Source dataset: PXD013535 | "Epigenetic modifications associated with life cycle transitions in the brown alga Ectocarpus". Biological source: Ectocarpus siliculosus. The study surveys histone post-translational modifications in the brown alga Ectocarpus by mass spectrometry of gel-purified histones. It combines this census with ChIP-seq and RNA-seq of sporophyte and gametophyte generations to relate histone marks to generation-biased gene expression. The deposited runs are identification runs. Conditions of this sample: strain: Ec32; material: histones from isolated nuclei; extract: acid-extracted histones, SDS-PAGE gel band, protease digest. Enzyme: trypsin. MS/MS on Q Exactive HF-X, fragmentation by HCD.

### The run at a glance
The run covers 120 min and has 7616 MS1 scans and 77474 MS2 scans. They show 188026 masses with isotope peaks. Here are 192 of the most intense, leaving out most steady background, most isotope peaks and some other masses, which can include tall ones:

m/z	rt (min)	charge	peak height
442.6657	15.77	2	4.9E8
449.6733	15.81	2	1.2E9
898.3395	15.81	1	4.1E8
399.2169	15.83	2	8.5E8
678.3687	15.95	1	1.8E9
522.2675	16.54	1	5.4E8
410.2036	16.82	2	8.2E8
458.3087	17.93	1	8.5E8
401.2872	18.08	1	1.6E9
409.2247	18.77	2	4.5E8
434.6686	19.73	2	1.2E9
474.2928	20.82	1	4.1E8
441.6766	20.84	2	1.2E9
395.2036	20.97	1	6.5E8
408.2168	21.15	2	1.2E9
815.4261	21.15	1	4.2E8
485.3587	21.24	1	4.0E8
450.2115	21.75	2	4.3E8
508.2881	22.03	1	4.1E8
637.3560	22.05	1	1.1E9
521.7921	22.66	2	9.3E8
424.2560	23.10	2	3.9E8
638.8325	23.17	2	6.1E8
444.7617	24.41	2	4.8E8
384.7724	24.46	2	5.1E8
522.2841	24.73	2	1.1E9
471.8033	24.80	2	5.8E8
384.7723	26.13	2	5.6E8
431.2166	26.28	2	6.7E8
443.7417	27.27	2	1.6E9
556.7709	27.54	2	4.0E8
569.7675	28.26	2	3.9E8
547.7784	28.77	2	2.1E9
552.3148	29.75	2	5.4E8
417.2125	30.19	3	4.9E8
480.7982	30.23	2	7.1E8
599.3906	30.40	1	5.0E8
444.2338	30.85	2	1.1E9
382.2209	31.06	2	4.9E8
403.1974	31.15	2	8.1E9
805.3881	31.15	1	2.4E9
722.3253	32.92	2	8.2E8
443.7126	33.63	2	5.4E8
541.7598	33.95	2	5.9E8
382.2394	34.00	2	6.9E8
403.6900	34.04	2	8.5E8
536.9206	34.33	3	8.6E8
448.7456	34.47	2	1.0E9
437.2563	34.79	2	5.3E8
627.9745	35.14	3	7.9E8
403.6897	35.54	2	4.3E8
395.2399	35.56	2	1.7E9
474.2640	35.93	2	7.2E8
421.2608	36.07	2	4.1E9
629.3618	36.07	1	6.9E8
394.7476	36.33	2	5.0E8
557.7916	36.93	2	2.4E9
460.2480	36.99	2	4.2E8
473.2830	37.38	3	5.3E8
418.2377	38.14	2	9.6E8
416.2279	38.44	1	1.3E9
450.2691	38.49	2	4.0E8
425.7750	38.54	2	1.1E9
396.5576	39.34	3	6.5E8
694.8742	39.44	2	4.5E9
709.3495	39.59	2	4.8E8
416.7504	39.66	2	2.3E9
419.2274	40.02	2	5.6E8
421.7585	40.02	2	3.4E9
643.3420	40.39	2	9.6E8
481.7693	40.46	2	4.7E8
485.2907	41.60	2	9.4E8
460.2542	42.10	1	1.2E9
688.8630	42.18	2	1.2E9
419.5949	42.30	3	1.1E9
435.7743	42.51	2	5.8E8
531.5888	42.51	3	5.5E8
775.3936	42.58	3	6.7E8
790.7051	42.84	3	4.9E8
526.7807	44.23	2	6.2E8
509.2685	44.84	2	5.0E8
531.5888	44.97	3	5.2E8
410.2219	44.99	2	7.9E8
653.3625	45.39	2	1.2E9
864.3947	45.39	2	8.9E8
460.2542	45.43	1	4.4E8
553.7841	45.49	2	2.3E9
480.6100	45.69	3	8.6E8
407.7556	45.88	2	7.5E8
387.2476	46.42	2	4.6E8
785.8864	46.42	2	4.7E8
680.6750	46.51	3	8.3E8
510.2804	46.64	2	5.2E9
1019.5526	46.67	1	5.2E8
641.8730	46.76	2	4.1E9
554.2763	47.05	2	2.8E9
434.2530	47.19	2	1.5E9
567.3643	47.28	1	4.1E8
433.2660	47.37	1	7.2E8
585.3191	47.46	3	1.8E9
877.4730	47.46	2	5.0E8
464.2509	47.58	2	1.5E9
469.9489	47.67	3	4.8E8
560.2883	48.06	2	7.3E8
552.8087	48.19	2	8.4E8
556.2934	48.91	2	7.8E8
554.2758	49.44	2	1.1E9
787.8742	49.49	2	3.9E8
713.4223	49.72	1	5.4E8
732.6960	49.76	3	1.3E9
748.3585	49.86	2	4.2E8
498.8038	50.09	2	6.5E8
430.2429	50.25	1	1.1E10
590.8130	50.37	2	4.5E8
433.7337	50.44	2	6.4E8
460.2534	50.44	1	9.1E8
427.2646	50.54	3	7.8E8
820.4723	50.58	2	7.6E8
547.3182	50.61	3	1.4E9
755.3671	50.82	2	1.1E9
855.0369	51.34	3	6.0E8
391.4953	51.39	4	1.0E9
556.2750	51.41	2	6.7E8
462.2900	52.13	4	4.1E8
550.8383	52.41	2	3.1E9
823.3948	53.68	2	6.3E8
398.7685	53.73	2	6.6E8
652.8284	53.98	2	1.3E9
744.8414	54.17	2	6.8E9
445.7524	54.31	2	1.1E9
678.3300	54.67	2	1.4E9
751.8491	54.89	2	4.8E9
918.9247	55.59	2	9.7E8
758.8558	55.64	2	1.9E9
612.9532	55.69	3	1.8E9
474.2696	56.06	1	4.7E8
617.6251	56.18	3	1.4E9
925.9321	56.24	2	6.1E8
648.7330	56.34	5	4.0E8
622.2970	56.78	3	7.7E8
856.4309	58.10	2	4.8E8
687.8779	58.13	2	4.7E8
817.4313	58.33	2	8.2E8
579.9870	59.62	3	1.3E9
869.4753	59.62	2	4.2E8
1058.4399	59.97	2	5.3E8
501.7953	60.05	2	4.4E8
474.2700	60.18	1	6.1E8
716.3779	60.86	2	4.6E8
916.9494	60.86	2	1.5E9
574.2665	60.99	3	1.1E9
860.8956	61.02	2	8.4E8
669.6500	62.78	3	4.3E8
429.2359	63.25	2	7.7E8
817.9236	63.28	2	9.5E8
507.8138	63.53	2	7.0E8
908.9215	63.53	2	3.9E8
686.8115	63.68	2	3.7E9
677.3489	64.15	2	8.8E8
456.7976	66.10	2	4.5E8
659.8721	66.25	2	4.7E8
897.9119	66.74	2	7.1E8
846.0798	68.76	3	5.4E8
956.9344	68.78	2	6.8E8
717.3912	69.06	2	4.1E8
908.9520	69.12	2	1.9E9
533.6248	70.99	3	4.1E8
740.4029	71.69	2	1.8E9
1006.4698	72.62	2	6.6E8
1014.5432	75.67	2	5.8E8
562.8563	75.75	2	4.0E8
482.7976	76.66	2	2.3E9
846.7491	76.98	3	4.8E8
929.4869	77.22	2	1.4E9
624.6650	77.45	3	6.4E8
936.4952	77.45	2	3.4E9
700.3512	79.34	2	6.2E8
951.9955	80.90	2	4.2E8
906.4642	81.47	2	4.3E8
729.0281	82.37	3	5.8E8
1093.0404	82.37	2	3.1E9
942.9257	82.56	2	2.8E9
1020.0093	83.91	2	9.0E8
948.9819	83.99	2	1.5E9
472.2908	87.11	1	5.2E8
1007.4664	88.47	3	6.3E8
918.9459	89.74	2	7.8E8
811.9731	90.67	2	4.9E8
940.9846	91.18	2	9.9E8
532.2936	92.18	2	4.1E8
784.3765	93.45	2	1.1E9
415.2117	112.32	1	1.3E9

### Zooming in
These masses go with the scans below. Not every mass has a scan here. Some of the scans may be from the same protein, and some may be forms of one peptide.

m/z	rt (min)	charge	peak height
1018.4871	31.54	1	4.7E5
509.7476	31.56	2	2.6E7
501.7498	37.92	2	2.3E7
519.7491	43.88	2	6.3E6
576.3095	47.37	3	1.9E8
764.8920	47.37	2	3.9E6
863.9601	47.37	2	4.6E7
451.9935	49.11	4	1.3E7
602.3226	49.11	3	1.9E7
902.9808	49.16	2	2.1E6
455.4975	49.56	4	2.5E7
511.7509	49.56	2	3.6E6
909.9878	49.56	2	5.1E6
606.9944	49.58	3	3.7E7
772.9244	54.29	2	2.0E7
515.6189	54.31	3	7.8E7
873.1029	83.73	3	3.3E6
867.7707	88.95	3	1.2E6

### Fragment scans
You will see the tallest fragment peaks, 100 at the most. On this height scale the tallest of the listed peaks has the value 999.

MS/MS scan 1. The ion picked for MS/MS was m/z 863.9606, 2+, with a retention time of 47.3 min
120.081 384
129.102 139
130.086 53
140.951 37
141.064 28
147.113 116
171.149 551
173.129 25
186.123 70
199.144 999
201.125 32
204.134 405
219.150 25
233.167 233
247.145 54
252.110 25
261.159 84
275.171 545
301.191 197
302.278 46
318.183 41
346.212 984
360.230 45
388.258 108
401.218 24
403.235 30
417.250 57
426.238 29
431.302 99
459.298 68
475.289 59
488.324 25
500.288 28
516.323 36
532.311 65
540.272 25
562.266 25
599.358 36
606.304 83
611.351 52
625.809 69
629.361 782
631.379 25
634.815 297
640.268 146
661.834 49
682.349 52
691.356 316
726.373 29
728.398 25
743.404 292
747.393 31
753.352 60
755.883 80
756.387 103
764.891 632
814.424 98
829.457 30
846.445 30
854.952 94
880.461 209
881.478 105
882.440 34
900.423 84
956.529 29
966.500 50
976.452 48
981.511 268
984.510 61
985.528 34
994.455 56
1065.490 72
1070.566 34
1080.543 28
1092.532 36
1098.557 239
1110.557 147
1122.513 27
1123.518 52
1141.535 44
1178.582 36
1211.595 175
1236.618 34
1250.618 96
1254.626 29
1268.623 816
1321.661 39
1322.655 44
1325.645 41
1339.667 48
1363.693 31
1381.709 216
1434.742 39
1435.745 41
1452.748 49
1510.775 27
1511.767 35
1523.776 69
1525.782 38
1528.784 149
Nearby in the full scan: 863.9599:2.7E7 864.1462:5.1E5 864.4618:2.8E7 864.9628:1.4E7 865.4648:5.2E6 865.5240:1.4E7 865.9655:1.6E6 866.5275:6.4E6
ID: VVFIGTETHNPGSIAGK
Conf.: near certain, 99%
Source protein: protochlorophyllide reductase (POR, D8LBZ8)
Peak labels:
Imm-F	120.081
y(1)-H2O	129.102
y(1)-NH3	130.086
y(1)	147.113
a(2)	171.149
internal SI-CO	173.129
y(2)-H2O	186.123
b(2)	199.144
internal SI	201.125
y(2)	204.134
internal VF-CO	219.150
internal VF	247.145
internal HN	252.110
internal FI	261.159
y(3)	275.171
internal FIG	318.183
b(3)	346.212
internal VFI	360.230
y(4)	388.258
internal VFIG	417.250
internal PGSIA	426.238
a(4)	431.302
b(4)	459.298
y(5)	475.289
a(5)	488.324
b(5)	516.323
y(6)	532.311
b(6)-H2O	599.358
y(12)^2+	606.304
y(7)-H2O	611.351
y(13)-H2O^2+	625.809
y(7)	629.361
y(13)^2+	634.815
y(14)-H2O^2+	682.349
y(14)^2+	691.356
y(8)-NH3	726.373
b(7)-H2O	728.398
y(8)	743.404
y(15)-H2O^2+	755.883
y(15)-H2O^2+ isotope	756.387
y(15)^2+	764.891
y(16)^2+	814.424
precursor-H2O^2+	854.952
y(9)	880.461
b(9)-H2O	966.500
y(10)	981.511
b(9)	984.510
a(10)	1070.566
b(10)-H2O	1080.543
b(10)	1098.557
y(11)	1110.557
b(11)-NH3	1178.582
y(12)	1211.595
y(13)-H2O	1250.618
y(13)	1268.623
b(13)-H2O	1321.661
b(13)-H2O isotope	1322.655
b(13)	1339.667
y(14)-H2O	1363.693
y(14)	1381.709
b(14)-H2O	1434.742
b(14)-H2O isotope	1435.745
b(14)	1452.748
y(15)-H2O	1510.775
y(15)-H2O isotope	1511.767
b(15)	1523.776
y(15)	1528.784

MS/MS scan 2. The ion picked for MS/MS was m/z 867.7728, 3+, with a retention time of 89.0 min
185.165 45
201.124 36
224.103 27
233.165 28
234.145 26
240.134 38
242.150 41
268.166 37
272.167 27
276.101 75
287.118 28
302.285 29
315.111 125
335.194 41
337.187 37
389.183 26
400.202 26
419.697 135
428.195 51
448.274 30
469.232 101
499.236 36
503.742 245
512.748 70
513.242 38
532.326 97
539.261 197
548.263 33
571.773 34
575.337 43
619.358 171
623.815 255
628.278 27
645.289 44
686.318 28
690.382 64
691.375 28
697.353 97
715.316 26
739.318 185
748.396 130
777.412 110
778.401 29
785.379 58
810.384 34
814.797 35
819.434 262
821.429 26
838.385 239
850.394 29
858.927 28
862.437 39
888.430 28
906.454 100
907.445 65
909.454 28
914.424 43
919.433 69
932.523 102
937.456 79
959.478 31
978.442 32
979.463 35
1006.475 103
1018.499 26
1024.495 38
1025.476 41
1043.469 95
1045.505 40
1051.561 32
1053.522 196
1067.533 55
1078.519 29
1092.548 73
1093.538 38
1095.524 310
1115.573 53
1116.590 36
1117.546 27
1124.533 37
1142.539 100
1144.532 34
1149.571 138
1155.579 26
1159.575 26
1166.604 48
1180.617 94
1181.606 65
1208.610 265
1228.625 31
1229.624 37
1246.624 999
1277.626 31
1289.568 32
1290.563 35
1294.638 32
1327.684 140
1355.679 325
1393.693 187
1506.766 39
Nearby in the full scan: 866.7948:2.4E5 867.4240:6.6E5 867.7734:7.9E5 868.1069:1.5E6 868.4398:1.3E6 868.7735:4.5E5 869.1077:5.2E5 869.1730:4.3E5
ID: RYSSGGMVVSALFPGC[+57.0215]IAESPLFR
Conf.: near certain, 99%
Source protein: protochlorophyllide reductase (POR, D8LBZ8)
Peak labels:
internal PGC[+57.0215]	315.111
b(8)^2+	419.697
internal PGC[+57.0215]I	428.195
b(9)^2+	469.232
internal PGC[+57.0215]IA	499.236
b(10)-H2O^2+	503.742
b(10)^2+	512.748
y(4)	532.326
b(11)-H2O^2+	539.261
b(11)^2+	548.263
y(5)	619.358
y(11)^2+	623.815
internal PGC[+57.0215]IAE	628.278
y(12)^2+	697.353
b(7)	739.318
y(6)	748.396
y(7)	819.434
b(8)	838.385
y(8)	932.523
b(9)	937.456
b(10)-H2O	1006.475
b(10)	1024.495
a(11)	1067.533
y(9)	1092.548
b(11)	1095.524
y(10)	1149.571
a(12)	1180.617
b(12)	1208.610
y(11)-H2O	1228.625
y(11)-H2O isotope	1229.624
y(11)	1246.624
a(13)	1327.684
b(13)	1355.679
y(12)	1393.693
y(13)	1506.766

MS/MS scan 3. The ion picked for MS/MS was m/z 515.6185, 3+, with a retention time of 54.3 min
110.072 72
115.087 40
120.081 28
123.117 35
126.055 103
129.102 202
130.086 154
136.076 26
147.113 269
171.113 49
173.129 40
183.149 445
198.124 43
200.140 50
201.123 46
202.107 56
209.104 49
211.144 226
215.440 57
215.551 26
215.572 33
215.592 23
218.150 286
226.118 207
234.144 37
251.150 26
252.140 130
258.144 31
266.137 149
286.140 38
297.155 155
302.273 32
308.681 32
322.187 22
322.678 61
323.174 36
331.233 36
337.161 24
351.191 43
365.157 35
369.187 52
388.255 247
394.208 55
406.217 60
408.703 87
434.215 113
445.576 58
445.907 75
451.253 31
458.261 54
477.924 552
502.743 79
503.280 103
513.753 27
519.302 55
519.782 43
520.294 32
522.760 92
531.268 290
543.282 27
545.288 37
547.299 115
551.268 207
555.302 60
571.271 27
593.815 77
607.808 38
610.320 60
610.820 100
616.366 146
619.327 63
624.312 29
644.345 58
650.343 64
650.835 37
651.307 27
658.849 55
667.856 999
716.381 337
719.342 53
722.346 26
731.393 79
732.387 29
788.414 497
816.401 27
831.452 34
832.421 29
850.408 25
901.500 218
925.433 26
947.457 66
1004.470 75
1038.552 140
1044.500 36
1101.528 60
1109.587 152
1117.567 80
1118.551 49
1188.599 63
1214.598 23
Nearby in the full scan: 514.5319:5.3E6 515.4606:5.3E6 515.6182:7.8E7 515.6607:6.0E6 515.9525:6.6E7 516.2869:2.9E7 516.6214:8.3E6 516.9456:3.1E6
ID: IPPQAHLGDLDGLAK
Conf.: near certain, 99%
Source protein: protochlorophyllide reductase (POR, D8LBZ8)
Peak labels:
Imm-H	110.072
y(1)-H2O	129.102
y(1)-NH3	130.086
y(1)	147.113
internal LG	171.113
a(2)	183.149
internal PQ-CO	198.124
y(2)-H2O	200.140
y(2)-NH3	201.123
internal AH	209.104
b(2)	211.144
y(2)	218.150
internal PQ	226.118
internal HL	251.150
internal LGD	286.140
internal PQA	297.155
y(6)^2+	308.681
internal AHL	322.187
b(6)^2+	322.678
y(3)	331.233
internal QAH	337.161
y(4)	388.255
internal PPQA	394.208
internal PQAH	434.215
y(13)^3+	445.576
y(13)^3+ isotope	445.907
y(9)^2+	451.253
y(14)^3+	477.924
y(5)	503.280
y(10)^2+	519.782
internal PPQAH	531.268
internal PQAHL	547.299
y(11)^2+	555.302
b(12)^2+	607.808
y(12)-H2O^2+	610.320
y(12)-NH3^2+	610.820
y(6)	616.366
y(12)^2+	619.327
b(6)	644.345
y(13)-H2O^2+	658.849
y(13)^2+	667.856
y(14)^2+	716.381
y(7)	731.393
y(8)	788.414
y(9)	901.500
y(10)	1038.552
y(11)	1109.587

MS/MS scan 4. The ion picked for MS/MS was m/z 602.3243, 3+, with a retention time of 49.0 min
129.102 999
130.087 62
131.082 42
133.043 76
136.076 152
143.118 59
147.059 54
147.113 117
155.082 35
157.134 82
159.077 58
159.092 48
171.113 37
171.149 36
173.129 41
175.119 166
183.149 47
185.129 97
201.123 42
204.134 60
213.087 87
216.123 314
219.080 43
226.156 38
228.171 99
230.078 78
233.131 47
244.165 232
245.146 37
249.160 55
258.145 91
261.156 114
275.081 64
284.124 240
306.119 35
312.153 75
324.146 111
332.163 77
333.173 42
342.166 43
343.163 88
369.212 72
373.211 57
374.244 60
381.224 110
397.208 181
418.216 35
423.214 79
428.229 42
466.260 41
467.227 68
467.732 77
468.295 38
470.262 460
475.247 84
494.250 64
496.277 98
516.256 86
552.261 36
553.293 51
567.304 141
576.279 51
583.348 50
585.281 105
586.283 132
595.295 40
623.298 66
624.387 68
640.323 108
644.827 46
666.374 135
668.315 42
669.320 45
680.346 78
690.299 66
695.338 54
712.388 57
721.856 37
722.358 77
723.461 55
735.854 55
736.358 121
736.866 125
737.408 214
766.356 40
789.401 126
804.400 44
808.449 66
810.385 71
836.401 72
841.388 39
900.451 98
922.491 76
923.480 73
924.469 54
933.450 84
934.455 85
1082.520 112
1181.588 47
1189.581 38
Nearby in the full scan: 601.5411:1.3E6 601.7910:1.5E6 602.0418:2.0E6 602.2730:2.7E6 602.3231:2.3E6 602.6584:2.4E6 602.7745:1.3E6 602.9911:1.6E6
ID: VKPDALVC[+57.0215]NAAVWHPK
Conf.: near certain, 99%
Source protein: protochlorophyllide reductase (POR, D8LBZ8)
Peak labels:
y(1)-H2O	129.102
y(1)-NH3	130.087
Imm-C(cam)	133.043
y(1)	147.113
Imm-W	159.092
y(2)-H2O	226.156
b(2)	228.171
y(2)	244.165
y(6)^2+	369.212
y(3)	381.224
y(13)^3+	494.250
y(4)	567.304
y(5)	666.374
y(6)	737.408
y(14)^2+	789.401
y(7)	808.449
y(8)	922.491
y(9)	1082.520
y(10)	1181.588

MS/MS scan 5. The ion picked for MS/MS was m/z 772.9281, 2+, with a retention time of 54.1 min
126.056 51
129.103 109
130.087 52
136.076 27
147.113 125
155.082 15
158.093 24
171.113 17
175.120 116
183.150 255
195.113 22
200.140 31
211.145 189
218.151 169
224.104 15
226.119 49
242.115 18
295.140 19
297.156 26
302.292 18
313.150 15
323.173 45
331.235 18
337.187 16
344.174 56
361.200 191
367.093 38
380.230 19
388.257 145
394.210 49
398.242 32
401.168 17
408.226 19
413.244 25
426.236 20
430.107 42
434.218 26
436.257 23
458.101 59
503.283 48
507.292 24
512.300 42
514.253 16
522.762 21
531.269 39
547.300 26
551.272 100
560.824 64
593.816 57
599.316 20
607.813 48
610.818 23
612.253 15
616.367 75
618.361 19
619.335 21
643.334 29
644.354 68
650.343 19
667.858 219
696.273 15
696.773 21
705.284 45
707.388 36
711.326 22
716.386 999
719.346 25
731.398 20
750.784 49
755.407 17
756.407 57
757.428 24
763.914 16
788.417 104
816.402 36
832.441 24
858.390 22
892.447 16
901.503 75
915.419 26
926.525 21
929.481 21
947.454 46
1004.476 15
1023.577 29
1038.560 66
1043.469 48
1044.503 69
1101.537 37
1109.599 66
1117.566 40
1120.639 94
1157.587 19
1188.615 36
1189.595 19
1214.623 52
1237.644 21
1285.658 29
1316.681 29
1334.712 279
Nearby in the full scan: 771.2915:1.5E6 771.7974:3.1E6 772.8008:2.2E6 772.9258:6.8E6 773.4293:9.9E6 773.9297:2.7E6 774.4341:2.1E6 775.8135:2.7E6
Same neutral mass as scan 3, in a different charge state and at about the same time. Shared peaks include scan 3's y(7), y(8), y(9), y(10), y(11), y(12)^2+, y(13)^2+ and y(14)^2+.
ID: IPPQAHLGDLDGLAK
Conf.: near certain, 99%
Source protein: protochlorophyllide reductase (POR, D8LBZ8)
Peak labels:
y(1)-H2O	129.103
y(1)-NH3	130.087
y(1)	147.113
internal LG	171.113
a(2)	183.150
internal PP	195.113
y(2)-H2O	200.140
b(2)	211.145
y(2)	218.151
internal PQ	226.119
internal PQA	297.156
internal PPQ	323.173
y(3)	331.235
y(4)	388.257
internal PPQA	394.210
internal GDLD	401.168
internal PQAH	434.218
b(4)	436.257
y(5)	503.283
b(5)	507.292
internal PPQAH	531.269
internal PQAHL	547.300
b(12)^2+	607.813
y(12)-NH3^2+	610.818
y(6)	616.367
y(12)^2+	619.335
b(6)	644.354
y(13)^2+	667.858
y(14)^2+	716.386
y(7)	731.398
y(8)	788.417
y(9)	901.503
b(9)	929.481
y(10)	1038.560
y(11)	1109.599
b(12)	1214.623
y(13)	1334.712

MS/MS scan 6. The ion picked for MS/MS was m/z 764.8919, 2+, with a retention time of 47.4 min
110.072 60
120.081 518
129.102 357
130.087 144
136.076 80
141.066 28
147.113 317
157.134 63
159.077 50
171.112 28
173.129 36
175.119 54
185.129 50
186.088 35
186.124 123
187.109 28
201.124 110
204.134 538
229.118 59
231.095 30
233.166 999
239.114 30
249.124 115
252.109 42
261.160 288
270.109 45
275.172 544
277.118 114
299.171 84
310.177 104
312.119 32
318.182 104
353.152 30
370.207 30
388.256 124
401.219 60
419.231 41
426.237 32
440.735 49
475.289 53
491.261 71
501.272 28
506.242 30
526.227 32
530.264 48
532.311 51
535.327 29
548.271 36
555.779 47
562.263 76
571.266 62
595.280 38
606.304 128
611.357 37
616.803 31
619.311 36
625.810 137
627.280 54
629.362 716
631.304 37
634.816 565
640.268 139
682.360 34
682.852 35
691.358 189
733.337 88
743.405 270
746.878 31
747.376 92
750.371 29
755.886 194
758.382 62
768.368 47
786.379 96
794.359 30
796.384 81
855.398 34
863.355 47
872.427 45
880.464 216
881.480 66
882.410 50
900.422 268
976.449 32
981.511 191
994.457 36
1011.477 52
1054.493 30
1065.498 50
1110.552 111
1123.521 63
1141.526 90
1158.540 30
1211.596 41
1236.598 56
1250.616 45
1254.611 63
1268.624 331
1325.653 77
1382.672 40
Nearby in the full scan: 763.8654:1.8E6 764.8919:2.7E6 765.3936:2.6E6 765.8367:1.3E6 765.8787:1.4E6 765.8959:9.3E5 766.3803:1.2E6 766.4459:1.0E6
Compared with scan 1, the neutral mass is about 198.14 Da lighter. The two peak together, so the shorter may have broken off the longer in the ion source. The peaks in common include that scan's y(9), y(10), y(11), y(12), y(12)^2+, y(13), y(13)^2+ and y(14)^2+. Shifted by that mass: that scan's b(4) to 261.160 (b(2) here), b(5) to 318.182 (b(3) here), b(9) to 786.379 (b(7) here), b(10) to 900.422 (b(8) here), b(13) to 1141.526 (b(11) here).
ID: FIGTETHNPGSIAGK
Conf.: near certain, 99%
Source protein: protochlorophyllide reductase (POR, D8LBZ8)
Peak labels:
Imm-H	110.072
Imm-F	120.081
y(1)-H2O	129.102
y(1)-NH3	130.087
internal GT-H2O	141.066
y(1)	147.113
internal IA-CO	157.134
internal GT	159.077
internal IG	171.112
internal SI-CO	173.129
internal IA	185.129
y(2)-H2O	186.124
y(2)-NH3	187.109
internal SI	201.124
y(2)	204.134
a(2)	233.166
internal TH	239.114
internal HN	252.109
b(2)	261.160
y(3)	275.172
b(3)	318.182
y(4)	388.256
b(4)-H2O	401.219
b(4)	419.231
internal PGSIA	426.237
y(9)^2+	440.735
y(5)	475.289
y(10)^2+	491.261
b(5)-H2O	530.264
y(6)	532.311
b(5)	548.271
y(11)^2+	555.779
b(11)-H2O^2+	562.263
b(11)^2+	571.266
y(12)^2+	606.304
y(7)-H2O	611.357
y(13)-H2O^2+	625.810
y(7)	629.362
b(6)-H2O	631.304
y(13)^2+	634.816
y(14)^2+	691.358
y(8)	743.405
precursor-H2O^2+	755.886
a(7)	758.382
b(7)-H2O	768.368
b(7)	786.379
a(8)	872.427
y(9)	880.464
b(8)-H2O	882.410
b(8)	900.422
y(10)	981.511
b(10)	1054.493
y(11)	1110.552
b(11)-H2O	1123.521
b(11)	1141.526
y(12)	1211.596
b(12)-H2O	1236.598
y(13)-H2O	1250.616
b(12)	1254.611
y(13)	1268.624
b(13)	1325.653
b(14)	1382.672

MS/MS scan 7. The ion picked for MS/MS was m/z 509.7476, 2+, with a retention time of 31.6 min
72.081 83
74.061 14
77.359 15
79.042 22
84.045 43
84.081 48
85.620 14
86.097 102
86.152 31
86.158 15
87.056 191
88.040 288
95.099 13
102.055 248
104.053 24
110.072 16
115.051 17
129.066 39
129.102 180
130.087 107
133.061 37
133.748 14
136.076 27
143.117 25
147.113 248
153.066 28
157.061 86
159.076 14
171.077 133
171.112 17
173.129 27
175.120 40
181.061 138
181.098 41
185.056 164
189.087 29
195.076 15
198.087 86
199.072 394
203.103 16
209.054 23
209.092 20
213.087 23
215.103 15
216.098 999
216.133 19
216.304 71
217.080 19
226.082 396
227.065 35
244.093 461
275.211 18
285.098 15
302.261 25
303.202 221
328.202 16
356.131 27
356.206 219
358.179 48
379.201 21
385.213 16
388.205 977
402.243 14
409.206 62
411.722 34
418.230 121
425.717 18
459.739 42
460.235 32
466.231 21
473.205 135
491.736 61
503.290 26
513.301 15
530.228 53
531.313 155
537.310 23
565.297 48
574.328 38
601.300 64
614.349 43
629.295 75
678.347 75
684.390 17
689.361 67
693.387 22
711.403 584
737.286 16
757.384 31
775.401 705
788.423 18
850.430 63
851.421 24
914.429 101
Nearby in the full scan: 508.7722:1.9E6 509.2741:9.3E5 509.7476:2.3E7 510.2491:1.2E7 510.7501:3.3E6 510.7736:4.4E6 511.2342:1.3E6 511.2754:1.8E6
ID: NEPM[+15.9949]IDGVK
Conf.: near certain, 99%
Source protein: protochlorophyllide reductase (POR, D8LBZ8)
Peak labels:
Imm-V	72.081
Imm-E-H2O	84.045
Imm-K-NH3	84.081
Imm-L/I	86.097
a(1)	87.056
Imm-D	88.040
Imm-E	102.055
Imm-M	104.053
y(1)-H2O	129.102
y(1)-NH3	130.087
y(1)	147.113
a(2)	216.098
b(2)-H2O	226.082
b(2)-NH3	227.065
b(2)	244.093
y(3)	303.202
y(7)-CH4SO^2+	356.206
internal PM[+15.9949]I	358.179
y(7)-H2O^2+	379.201
y(7)^2+	388.205
y(4)	418.230
internal PM[+15.9949]ID	473.205
y(5)-H2O	513.301
internal PM[+15.9949]IDG	530.228
y(5)	531.313
y(6)-CH4SO	614.349
internal PM[+15.9949]IDGV	629.295
y(6)	678.347
y(7)-CH4SO	711.403
y(7)-H2O	757.384
y(7)	775.401

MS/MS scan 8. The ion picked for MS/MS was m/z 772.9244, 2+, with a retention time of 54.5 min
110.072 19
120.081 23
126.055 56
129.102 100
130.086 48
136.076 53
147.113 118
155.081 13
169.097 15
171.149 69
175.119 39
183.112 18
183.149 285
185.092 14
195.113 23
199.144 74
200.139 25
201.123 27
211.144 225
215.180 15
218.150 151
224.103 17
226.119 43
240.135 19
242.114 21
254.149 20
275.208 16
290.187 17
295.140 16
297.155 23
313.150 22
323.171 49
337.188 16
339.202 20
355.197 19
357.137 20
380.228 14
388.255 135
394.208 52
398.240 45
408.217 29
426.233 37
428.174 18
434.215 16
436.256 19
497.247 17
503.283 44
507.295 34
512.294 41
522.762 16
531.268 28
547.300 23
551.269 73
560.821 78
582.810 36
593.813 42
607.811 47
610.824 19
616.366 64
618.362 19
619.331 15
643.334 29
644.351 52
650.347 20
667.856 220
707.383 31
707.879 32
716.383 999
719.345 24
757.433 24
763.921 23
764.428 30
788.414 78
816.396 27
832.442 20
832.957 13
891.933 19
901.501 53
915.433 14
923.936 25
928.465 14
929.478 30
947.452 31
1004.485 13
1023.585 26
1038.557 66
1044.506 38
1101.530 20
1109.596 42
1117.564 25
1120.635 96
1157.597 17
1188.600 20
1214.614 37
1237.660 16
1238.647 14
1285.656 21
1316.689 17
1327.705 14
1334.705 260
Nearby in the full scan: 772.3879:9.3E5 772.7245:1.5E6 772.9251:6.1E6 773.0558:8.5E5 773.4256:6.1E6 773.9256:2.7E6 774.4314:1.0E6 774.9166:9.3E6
Same neutral mass as scan 3, at another charge and at about the same time. Shared peaks include scan 3's y(6), y(8), y(9), y(10), y(11), y(12)^2+, y(13)^2+ and y(14)^2+.
ID: IPPQAHLGDLDGLAK
Conf.: near certain, 99%
Source protein: protochlorophyllide reductase (POR, D8LBZ8)
Peak labels:
Imm-H	110.072
y(1)-H2O	129.102
y(1)-NH3	130.086
y(1)	147.113
a(2)	183.149
internal PP	195.113
y(2)-H2O	200.139
y(2)-NH3	201.123
b(2)	211.144
y(2)	218.150
internal PQ	226.119
b(3)-H2O	290.187
internal PQA	297.155
internal PPQ	323.171
y(4)	388.255
internal PPQA	394.208
internal PQAH	434.215
b(4)	436.256
y(5)	503.283
b(5)	507.295
internal PPQAH	531.268
internal PQAHL	547.300
b(12)^2+	607.811
y(6)	616.366
y(12)^2+	619.331
b(6)	644.351
y(13)^2+	667.856
y(14)-H2O^2+	707.383
y(14)-H2O^2+ isotope	707.879
y(14)^2+	716.383
b(7)	757.433
precursor-H2O^2+	763.921
precursor-H2O^2+ isotope	764.428
y(8)	788.414
y(9)	901.501
b(9)	929.478
y(10)	1038.557
y(11)	1109.596
b(11)	1157.597
b(12)	1214.614
y(12)	1237.660
y(13)-H2O	1316.689
b(13)	1327.705
y(13)	1334.705

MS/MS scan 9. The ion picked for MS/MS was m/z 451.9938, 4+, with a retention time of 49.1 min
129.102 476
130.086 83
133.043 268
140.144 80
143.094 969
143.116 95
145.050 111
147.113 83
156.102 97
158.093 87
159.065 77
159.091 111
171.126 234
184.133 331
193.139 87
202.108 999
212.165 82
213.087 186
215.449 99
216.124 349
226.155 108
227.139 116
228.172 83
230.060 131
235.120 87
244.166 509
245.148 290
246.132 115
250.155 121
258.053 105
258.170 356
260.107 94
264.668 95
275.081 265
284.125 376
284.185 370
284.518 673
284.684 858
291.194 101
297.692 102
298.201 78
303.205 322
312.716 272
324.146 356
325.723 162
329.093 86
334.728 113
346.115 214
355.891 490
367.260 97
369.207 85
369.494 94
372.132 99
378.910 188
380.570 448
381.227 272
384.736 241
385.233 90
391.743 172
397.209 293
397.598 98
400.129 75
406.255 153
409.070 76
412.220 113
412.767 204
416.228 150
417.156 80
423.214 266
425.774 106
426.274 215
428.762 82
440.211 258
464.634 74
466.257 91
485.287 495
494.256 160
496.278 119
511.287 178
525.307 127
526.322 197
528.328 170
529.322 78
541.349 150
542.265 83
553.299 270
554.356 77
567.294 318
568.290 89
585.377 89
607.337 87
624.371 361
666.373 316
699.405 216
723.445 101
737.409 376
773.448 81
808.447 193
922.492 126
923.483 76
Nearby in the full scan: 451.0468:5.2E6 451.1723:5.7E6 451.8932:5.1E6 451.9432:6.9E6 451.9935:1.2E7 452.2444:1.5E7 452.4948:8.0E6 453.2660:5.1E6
Same neutral mass as scan 4, in a different charge state and at about the same time. Recurring here: that scan's y(2), y(3), y(5), y(6), y(6)^2+, y(7), y(8) and y(13)^3+.
ID: VKPDALVC[+57.0215]NAAVWHPK
Conf.: near certain, 99%
Source protein: protochlorophyllide reductase (POR, D8LBZ8)
Peak labels:
y(1)-H2O	129.102
y(1)-NH3	130.086
Imm-C(cam)	133.043
y(1)	147.113
Imm-W	159.091
y(2)-H2O	226.155
y(2)-NH3	227.139
b(2)	228.172
y(2)	244.166
y(6)^2+	369.207
y(3)	381.227
y(13)^3+	494.256
b(5)	511.287
b(6)	624.371
y(5)	666.373
b(7)	723.445
y(6)	737.409
y(7)	808.447
y(8)	922.492

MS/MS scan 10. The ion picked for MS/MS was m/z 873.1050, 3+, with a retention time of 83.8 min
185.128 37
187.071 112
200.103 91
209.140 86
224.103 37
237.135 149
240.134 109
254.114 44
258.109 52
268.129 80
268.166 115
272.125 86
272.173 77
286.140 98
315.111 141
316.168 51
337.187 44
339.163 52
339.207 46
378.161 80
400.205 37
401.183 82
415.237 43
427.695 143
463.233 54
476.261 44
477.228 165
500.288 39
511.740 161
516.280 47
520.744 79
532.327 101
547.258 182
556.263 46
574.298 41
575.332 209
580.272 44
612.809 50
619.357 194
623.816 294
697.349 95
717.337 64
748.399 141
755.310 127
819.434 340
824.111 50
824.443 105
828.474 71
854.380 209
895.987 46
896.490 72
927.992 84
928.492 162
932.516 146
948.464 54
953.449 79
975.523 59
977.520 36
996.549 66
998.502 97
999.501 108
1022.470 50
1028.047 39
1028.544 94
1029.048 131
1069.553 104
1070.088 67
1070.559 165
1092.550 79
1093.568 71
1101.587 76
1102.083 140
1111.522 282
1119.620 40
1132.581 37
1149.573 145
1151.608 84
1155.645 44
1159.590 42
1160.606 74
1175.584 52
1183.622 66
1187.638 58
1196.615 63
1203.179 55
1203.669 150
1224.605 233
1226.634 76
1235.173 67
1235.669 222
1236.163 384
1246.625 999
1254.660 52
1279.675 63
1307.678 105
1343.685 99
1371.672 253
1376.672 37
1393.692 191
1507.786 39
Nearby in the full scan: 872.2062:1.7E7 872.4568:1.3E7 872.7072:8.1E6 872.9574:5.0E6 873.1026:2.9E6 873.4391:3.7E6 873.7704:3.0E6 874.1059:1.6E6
Relative to scan 2, this peptide measures about 16.00 Da heavier. Shared peaks include scan 2's y(7), y(8), y(9), y(10), y(11), y(11)^2+, y(12) and y(12)^2+. Shifted by that mass, divided by the ion's charge: that scan's b(7) to 755.310, b(8) to 854.380, b(8)^2+ to 427.695, b(9) to 953.449, b(9)^2+ to 477.228.
ID: RYSSGGM[+15.9949]VVSALFPGC[+57.0215]IAESPLFR
Conf.: near certain, 99%
Source protein: protochlorophyllide reductase (POR, D8LBZ8)
Peak labels:
internal AL	185.128
internal PGC[+57.0215]	315.111
b(7)^2+	378.161
internal LFPG	415.237
b(8)^2+	427.695
b(9)^2+	477.228
b(10)-H2O^2+	511.740
b(10)^2+	520.744
y(4)	532.327
b(11)-H2O^2+	547.258
b(11)^2+	556.263
b(12)^2+	612.809
y(5)	619.357
y(11)^2+	623.816
y(12)^2+	697.349
y(6)	748.399
b(7)	755.310
y(7)	819.434
b(8)	854.380
y(8)	932.516
b(9)	953.449
b(10)-H2O	1022.470
y(9)	1092.550
b(11)	1111.522
y(10)	1149.573
b(12)-CH4SO	1160.606
a(12)	1196.615
b(12)	1224.605
y(11)	1246.625
b(13)-CH4SO	1307.678
a(13)	1343.685
b(13)	1371.672
y(12)-NH3	1376.672
y(12)	1393.692

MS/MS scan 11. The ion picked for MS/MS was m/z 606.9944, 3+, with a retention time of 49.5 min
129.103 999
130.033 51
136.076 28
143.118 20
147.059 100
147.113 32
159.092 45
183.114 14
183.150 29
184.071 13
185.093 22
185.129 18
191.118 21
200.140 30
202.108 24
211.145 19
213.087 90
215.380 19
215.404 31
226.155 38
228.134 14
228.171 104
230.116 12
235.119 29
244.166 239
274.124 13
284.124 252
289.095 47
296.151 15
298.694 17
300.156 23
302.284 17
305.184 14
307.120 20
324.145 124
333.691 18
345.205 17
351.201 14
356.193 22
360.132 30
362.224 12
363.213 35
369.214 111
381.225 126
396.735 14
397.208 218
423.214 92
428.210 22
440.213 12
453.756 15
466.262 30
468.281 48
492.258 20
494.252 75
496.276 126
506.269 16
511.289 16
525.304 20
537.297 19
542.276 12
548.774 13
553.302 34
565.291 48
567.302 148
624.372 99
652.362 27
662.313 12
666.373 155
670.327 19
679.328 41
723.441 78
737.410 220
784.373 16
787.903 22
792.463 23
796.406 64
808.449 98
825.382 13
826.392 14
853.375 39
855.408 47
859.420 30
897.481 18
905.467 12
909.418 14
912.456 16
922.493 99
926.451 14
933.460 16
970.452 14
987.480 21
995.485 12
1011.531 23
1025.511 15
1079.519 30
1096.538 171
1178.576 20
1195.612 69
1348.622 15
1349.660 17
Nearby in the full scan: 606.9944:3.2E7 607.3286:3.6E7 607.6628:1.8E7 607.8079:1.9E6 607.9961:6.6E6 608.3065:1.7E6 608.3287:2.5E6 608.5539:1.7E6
Compared with scan 4, the neutral mass is about 14.01 Da heavier. Recurring here: that scan's y(2), y(3), y(4), y(5), y(6), y(6)^2+, y(7) and y(8). Moved by the same mass, divided by the ion's charge: scan 4's y(9) to 1096.538, y(10) to 1195.612, y(14)^2+ to 796.406.
ID: VKPDALVC[+71.0371]NAAVWHPK
Conf.: very likely, 90%
Source protein: protochlorophyllide reductase (POR, D8LBZ8)
Peak labels:
y(1)-H2O	129.103
y(1)	147.113
Imm-W	159.092
y(3)^2+	191.118
b(2)-NH3	211.145
y(2)-H2O	226.155
b(2)	228.171
y(2)	244.166
internal PDA	284.124
internal DAL	300.156
y(5)^2+	333.691
internal NAAV	356.193
internal C[+71.0371]NA	360.132
b(7)^2+	362.224
y(3)-H2O	363.213
y(6)^2+	369.214
y(3)	381.225
internal PDAL	397.208
internal VWH	423.214
internal AVWH	494.252
internal PDALV	496.276
b(9)^2+	506.269
b(5)	511.289
y(9)^2+	548.774
y(4)	567.302
b(6)	624.372
y(5)	666.373
internal PDALVC[+71.0371]	670.327
b(7)	723.441
y(6)	737.410
y(14)-NH3^2+	787.903
y(14)^2+	796.406
y(7)	808.449
b(8)	897.481
y(8)-NH3	905.467
y(8)	922.493
b(9)	1011.531
y(9)-NH3	1079.519
y(9)	1096.538
y(10)-NH3	1178.576
y(10)	1195.612

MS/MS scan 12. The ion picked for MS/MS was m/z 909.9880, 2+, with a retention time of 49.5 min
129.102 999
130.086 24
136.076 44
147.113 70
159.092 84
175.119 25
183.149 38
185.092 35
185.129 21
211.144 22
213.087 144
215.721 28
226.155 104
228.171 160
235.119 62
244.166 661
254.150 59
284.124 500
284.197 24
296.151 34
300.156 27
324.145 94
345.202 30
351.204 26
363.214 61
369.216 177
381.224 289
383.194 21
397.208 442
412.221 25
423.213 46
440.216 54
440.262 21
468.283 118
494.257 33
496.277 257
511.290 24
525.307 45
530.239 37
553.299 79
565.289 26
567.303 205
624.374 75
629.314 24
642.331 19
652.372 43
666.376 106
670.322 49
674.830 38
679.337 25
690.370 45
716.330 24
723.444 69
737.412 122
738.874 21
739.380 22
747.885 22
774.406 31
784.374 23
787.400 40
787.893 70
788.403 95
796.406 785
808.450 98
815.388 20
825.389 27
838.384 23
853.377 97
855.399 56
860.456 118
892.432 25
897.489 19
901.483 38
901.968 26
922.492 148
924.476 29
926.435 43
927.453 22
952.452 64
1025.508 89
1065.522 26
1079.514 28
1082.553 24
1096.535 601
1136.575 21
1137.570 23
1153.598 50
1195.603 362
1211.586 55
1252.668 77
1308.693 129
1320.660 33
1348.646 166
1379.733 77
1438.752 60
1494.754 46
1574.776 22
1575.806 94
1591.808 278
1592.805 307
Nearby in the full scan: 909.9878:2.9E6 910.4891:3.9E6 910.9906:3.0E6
Same neutral mass as scan 11, in a different charge state and at about the same time. Shared peaks include scan 11's y(4), y(5), y(6), y(7), y(8), y(9), y(10) and y(14)^2+.
ID: VKPDALVC[+71.0371]NAAVWHPK
Conf.: very likely, 90%
Source protein: protochlorophyllide reductase (POR, D8LBZ8)
Peak labels:
y(1)-H2O	129.102
y(1)-NH3	130.086
y(1)	147.113
Imm-W	159.092
internal PD-CO	185.092
internal AL	185.129
b(2)-NH3	211.144
internal PD	213.087
y(2)-H2O	226.155
b(2)	228.171
internal HP	235.119
y(2)	244.166
internal PDA	284.124
internal ALV	284.197
internal WH-CO	296.151
internal DAL	300.156
internal WH	324.145
y(3)-H2O	363.214
y(3)	381.224
internal PDAL	397.208
internal KPDA	412.221
internal VWH	423.213
b(5)-NH3	494.257
internal PDALV	496.277
b(5)	511.290
y(4)	567.303
b(6)	624.374
y(5)	666.376
internal PDALVC[+71.0371]	670.322
y(12)^2+	690.370
b(7)	723.444
y(6)	737.412
y(13)-H2O^2+	738.874
y(13)-H2O^2+ isotope	739.380
y(13)^2+	747.885
y(14)-H2O^2+	787.400
y(14)-NH3^2+	787.893
b(14)^2+	788.403
y(14)^2+	796.406
y(7)	808.450
y(15)^2+	860.456
b(8)	897.489
precursor-NH3^2+	901.483
y(8)	922.492
y(9)-NH3	1079.514
b(10)	1082.553
y(9)	1096.535
b(11)-NH3	1136.575
b(11)-NH3 isotope	1137.570
b(11)	1153.598
y(10)	1195.603
b(12)	1252.668
y(11)	1308.693
y(12)	1379.733
b(13)	1438.752
y(13)	1494.754
y(14)-NH3	1574.776
b(14)	1575.806
y(14)	1591.808
y(14) isotope	1592.805

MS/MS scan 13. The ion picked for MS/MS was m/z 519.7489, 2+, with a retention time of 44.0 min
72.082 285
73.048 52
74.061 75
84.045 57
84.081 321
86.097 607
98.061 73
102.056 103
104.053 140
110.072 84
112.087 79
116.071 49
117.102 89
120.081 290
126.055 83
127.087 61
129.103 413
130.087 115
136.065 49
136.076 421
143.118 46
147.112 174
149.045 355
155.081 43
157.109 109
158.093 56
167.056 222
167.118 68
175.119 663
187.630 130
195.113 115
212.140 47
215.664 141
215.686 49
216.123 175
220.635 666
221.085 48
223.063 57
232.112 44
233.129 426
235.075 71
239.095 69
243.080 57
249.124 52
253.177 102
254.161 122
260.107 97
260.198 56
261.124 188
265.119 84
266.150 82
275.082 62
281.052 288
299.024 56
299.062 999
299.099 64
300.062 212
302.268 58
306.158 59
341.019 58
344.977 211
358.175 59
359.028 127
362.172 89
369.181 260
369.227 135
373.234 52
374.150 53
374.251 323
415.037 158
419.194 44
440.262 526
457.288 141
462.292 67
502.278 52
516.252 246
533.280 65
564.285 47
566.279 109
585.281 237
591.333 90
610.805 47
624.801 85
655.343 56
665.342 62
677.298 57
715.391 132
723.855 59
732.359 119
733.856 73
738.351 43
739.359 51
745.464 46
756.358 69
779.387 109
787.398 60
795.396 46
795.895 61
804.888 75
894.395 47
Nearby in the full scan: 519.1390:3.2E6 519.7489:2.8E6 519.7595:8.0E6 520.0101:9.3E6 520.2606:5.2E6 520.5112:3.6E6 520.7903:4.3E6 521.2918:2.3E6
ID: VC[+57.0215]NVLM[+15.9949]MR
Conf.: very likely, 85%
Alternative assignments: VC[+57.0215]NVLMM[+15.9949]R (long shot, 10%)
The site of the modification is ambiguous.
Source protein: protochlorophyllide reductase (POR, D8LBZ8)
Peak labels (top candidate):
Imm-V	72.082
Imm-L/I	86.097
Imm-M	104.053
Imm-R-NH3	112.087
y(1)-H2O	157.109
y(1)-NH3	158.093
y(1)	175.119
a(2)	232.112
b(2)	260.107
y(2)	306.158
b(3)	374.150
y(4)-CH4SO	502.278
y(4)	566.279
y(5)	665.342
y(6)-CH4SO	715.391
y(6)	779.387

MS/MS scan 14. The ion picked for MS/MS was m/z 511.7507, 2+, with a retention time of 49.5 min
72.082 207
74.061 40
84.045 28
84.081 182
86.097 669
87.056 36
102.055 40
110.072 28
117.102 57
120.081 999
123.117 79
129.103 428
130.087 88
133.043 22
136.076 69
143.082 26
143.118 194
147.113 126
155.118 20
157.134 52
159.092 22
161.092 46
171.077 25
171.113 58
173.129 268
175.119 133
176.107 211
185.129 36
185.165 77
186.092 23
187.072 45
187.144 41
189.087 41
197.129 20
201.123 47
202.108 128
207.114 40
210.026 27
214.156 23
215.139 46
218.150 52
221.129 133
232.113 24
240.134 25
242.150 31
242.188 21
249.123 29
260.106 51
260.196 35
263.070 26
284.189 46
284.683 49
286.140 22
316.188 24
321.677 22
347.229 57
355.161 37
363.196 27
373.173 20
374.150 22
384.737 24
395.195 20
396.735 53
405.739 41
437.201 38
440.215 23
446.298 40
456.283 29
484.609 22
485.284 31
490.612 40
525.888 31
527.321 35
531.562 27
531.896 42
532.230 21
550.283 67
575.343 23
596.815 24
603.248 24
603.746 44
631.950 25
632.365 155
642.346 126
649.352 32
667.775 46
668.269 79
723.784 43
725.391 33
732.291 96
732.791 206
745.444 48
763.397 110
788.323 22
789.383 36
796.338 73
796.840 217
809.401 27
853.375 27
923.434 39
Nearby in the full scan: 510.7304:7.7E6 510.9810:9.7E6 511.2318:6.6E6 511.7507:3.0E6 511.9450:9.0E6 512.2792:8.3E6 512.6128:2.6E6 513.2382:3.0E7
Compared with scan 13, this peptide measures about 16.00 Da lighter. Recurring here: that scan's b(2), b(3) and y(1). Moved by the same mass: scan 13's y(4) to 550.283, y(5) to 649.352, y(6) to 763.397.
ID: VC[+57.0215]NVLMMR
Conf.: near certain, 99%
Source protein: protochlorophyllide reductase (POR, D8LBZ8)
Peak labels:
Imm-V	72.082
Imm-L/I	86.097
Imm-N	87.056
Imm-C(cam)	133.043
y(1)	175.119
a(2)	232.113
b(2)	260.106
b(3)	374.150
y(3)	437.201
y(4)	550.283
y(5)	649.352
y(6)	763.397
y(7)	923.434

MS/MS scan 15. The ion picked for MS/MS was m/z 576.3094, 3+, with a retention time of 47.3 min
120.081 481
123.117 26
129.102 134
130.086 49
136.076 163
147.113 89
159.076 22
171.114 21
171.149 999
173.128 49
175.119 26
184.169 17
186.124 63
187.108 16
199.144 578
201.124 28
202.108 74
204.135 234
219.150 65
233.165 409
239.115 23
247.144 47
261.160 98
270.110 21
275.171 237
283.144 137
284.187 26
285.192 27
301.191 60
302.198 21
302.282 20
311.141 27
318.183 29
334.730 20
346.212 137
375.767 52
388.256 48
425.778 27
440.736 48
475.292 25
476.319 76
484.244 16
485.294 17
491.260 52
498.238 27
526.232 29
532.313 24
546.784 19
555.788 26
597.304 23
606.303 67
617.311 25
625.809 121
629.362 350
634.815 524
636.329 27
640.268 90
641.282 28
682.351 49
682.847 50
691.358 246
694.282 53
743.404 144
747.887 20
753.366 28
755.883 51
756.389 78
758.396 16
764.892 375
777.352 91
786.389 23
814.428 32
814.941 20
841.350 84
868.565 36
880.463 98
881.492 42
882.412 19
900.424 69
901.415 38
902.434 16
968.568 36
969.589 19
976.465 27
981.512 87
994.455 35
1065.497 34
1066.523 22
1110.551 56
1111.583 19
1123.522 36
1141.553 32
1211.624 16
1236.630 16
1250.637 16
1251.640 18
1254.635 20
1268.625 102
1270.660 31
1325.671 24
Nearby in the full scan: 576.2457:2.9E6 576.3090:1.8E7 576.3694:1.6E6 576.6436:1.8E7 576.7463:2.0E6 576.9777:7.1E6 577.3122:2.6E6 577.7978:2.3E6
The same neutral mass as scan 1, at another charge and at about the same time. Shared peaks include that scan's y(10), y(11), y(12)^2+, y(13), y(13)^2+, y(14)^2+, y(15)^2+ and y(16)^2+.
ID: VVFIGTETHNPGSIAGK
Conf.: near certain, 99%
Source protein: protochlorophyllide reductase (POR, D8LBZ8)
Peak labels:
Imm-F	120.081
y(1)-H2O	129.102
y(1)-NH3	130.086
y(1)	147.113
internal GT	159.076
internal IG	171.114
a(2)	171.149
internal SI-CO	173.128
y(2)-H2O	186.124
y(2)-NH3	187.108
b(2)	199.144
internal SI	201.124
y(2)	204.135
internal VF-CO	219.150
internal FI-CO	233.165
internal TH	239.115
internal VF	247.144
internal FI	261.160
y(3)	275.171
internal FIG	318.183
b(3)	346.212
y(4)	388.256
y(9)^2+	440.736
y(5)	475.292
y(10)^2+	491.260
y(6)	532.313
y(12)-H2O^2+	597.304
y(12)^2+	606.303
y(13)-H2O^2+	625.809
y(7)	629.362
y(13)^2+	634.815
y(14)-H2O^2+	682.351
y(14)-NH3^2+	682.847
y(14)^2+	691.358
y(8)	743.404
y(15)-H2O^2+	755.883
y(15)-H2O^2+ isotope	756.389
y(15)^2+	764.892
y(16)^2+	814.428
y(9)	880.463
y(10)	981.512
y(11)	1110.551
y(13)	1268.625

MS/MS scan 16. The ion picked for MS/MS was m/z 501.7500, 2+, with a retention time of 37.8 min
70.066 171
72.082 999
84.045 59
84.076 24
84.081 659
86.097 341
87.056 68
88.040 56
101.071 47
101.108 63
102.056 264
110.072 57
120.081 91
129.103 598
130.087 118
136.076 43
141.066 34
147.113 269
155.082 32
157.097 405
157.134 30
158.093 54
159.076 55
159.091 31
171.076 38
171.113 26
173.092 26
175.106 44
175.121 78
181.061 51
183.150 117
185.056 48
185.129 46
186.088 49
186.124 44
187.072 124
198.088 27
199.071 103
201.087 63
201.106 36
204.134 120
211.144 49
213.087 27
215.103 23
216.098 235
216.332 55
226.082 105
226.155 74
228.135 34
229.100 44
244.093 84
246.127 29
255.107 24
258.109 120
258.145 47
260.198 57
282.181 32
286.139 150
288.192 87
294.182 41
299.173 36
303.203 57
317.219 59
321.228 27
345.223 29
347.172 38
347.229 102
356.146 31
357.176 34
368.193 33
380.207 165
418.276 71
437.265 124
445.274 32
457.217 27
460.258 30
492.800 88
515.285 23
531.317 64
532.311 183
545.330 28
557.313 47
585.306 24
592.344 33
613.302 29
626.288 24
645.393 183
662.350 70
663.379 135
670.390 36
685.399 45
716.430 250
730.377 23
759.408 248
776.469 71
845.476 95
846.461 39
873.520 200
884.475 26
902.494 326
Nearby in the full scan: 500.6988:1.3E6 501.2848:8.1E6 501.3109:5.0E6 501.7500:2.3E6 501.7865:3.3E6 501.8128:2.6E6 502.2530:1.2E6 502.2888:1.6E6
Relative to scan 7, the neutral mass is about 16.00 Da lighter. Shared peaks include scan 7's b(2), y(1), y(3) and y(5). Moved by the same mass, divided by the ion's charge: that scan's y(6) to 662.350, y(7) to 759.408, y(7)^2+ to 380.207.
ID: NEPMIDGVK
Conf.: very likely, 90%
Source protein: protochlorophyllide reductase (POR, D8LBZ8)
Peak labels:
Imm-P	70.066
Imm-V	72.082
Imm-E-H2O	84.045
Imm-K-NH3	84.081
Imm-L/I	86.097
a(1)	87.056
Imm-D	88.040
Imm-K	101.108
Imm-E	102.056
y(1)-H2O	129.103
y(1)-NH3	130.087
y(1)	147.113
y(4)-NH3^2+	201.106
a(2)	216.098
b(2)-H2O	226.082
b(2)	244.093
internal IDG	286.139
y(3)	303.203
y(7)^2+	380.207
y(5)	531.317
internal PMIDGV	613.302
y(6)	662.350
y(7)	759.408
Apparently also in the isolation window: KPIAFQLGK, charge 2, m/z 501.31; its peaks: y(2) 204.134, b(2) 226.155, y(3) 317.219, y(4) 445.274, y(5) 592.344, y(6) 663.379, b(6) 685.399, y(7) 776.469, y(8) 873.520

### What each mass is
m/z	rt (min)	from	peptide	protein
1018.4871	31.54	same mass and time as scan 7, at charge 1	NEPM[+15.9949]IDGVK	POR
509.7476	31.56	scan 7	NEPM[+15.9949]IDGVK	POR
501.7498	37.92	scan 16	NEPMIDGVK	POR
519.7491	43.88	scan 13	VC[+57.0215]NVLM[+15.9949]MR (site uncertain)	POR
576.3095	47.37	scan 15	VVFIGTETHNPGSIAGK	POR
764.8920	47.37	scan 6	FIGTETHNPGSIAGK	POR
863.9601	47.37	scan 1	VVFIGTETHNPGSIAGK	POR
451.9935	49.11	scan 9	VKPDALVC[+57.0215]NAAVWHPK	POR
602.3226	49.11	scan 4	VKPDALVC[+57.0215]NAAVWHPK	POR
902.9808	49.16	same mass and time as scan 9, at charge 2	VKPDALVC[+57.0215]NAAVWHPK	POR
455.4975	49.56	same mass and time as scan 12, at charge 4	VKPDALVC[+71.0371]NAAVWHPK	POR
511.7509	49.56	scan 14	VC[+57.0215]NVLMMR	POR
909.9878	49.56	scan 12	VKPDALVC[+71.0371]NAAVWHPK	POR
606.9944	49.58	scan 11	VKPDALVC[+71.0371]NAAVWHPK	POR
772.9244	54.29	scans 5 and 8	IPPQAHLGDLDGLAK	POR
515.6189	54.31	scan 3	IPPQAHLGDLDGLAK	POR
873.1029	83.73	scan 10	RYSSGGM[+15.9949]VVSALFPGC[+57.0215]IAESPLFR	POR
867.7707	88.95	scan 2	RYSSGGMVVSALFPGC[+57.0215]IAESPLFR	POR

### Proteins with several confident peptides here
- Scans 1, 2, 3, 4, 5, 6, 7, 8, 9, 10, 11, 12, 13, 14, 15 and 16: 7 peptides of protochlorophyllide reductase (POR, D8LBZ8). These scans cover residues 166-181, 219-259, 271-278 and 283-306 of its 392 residues.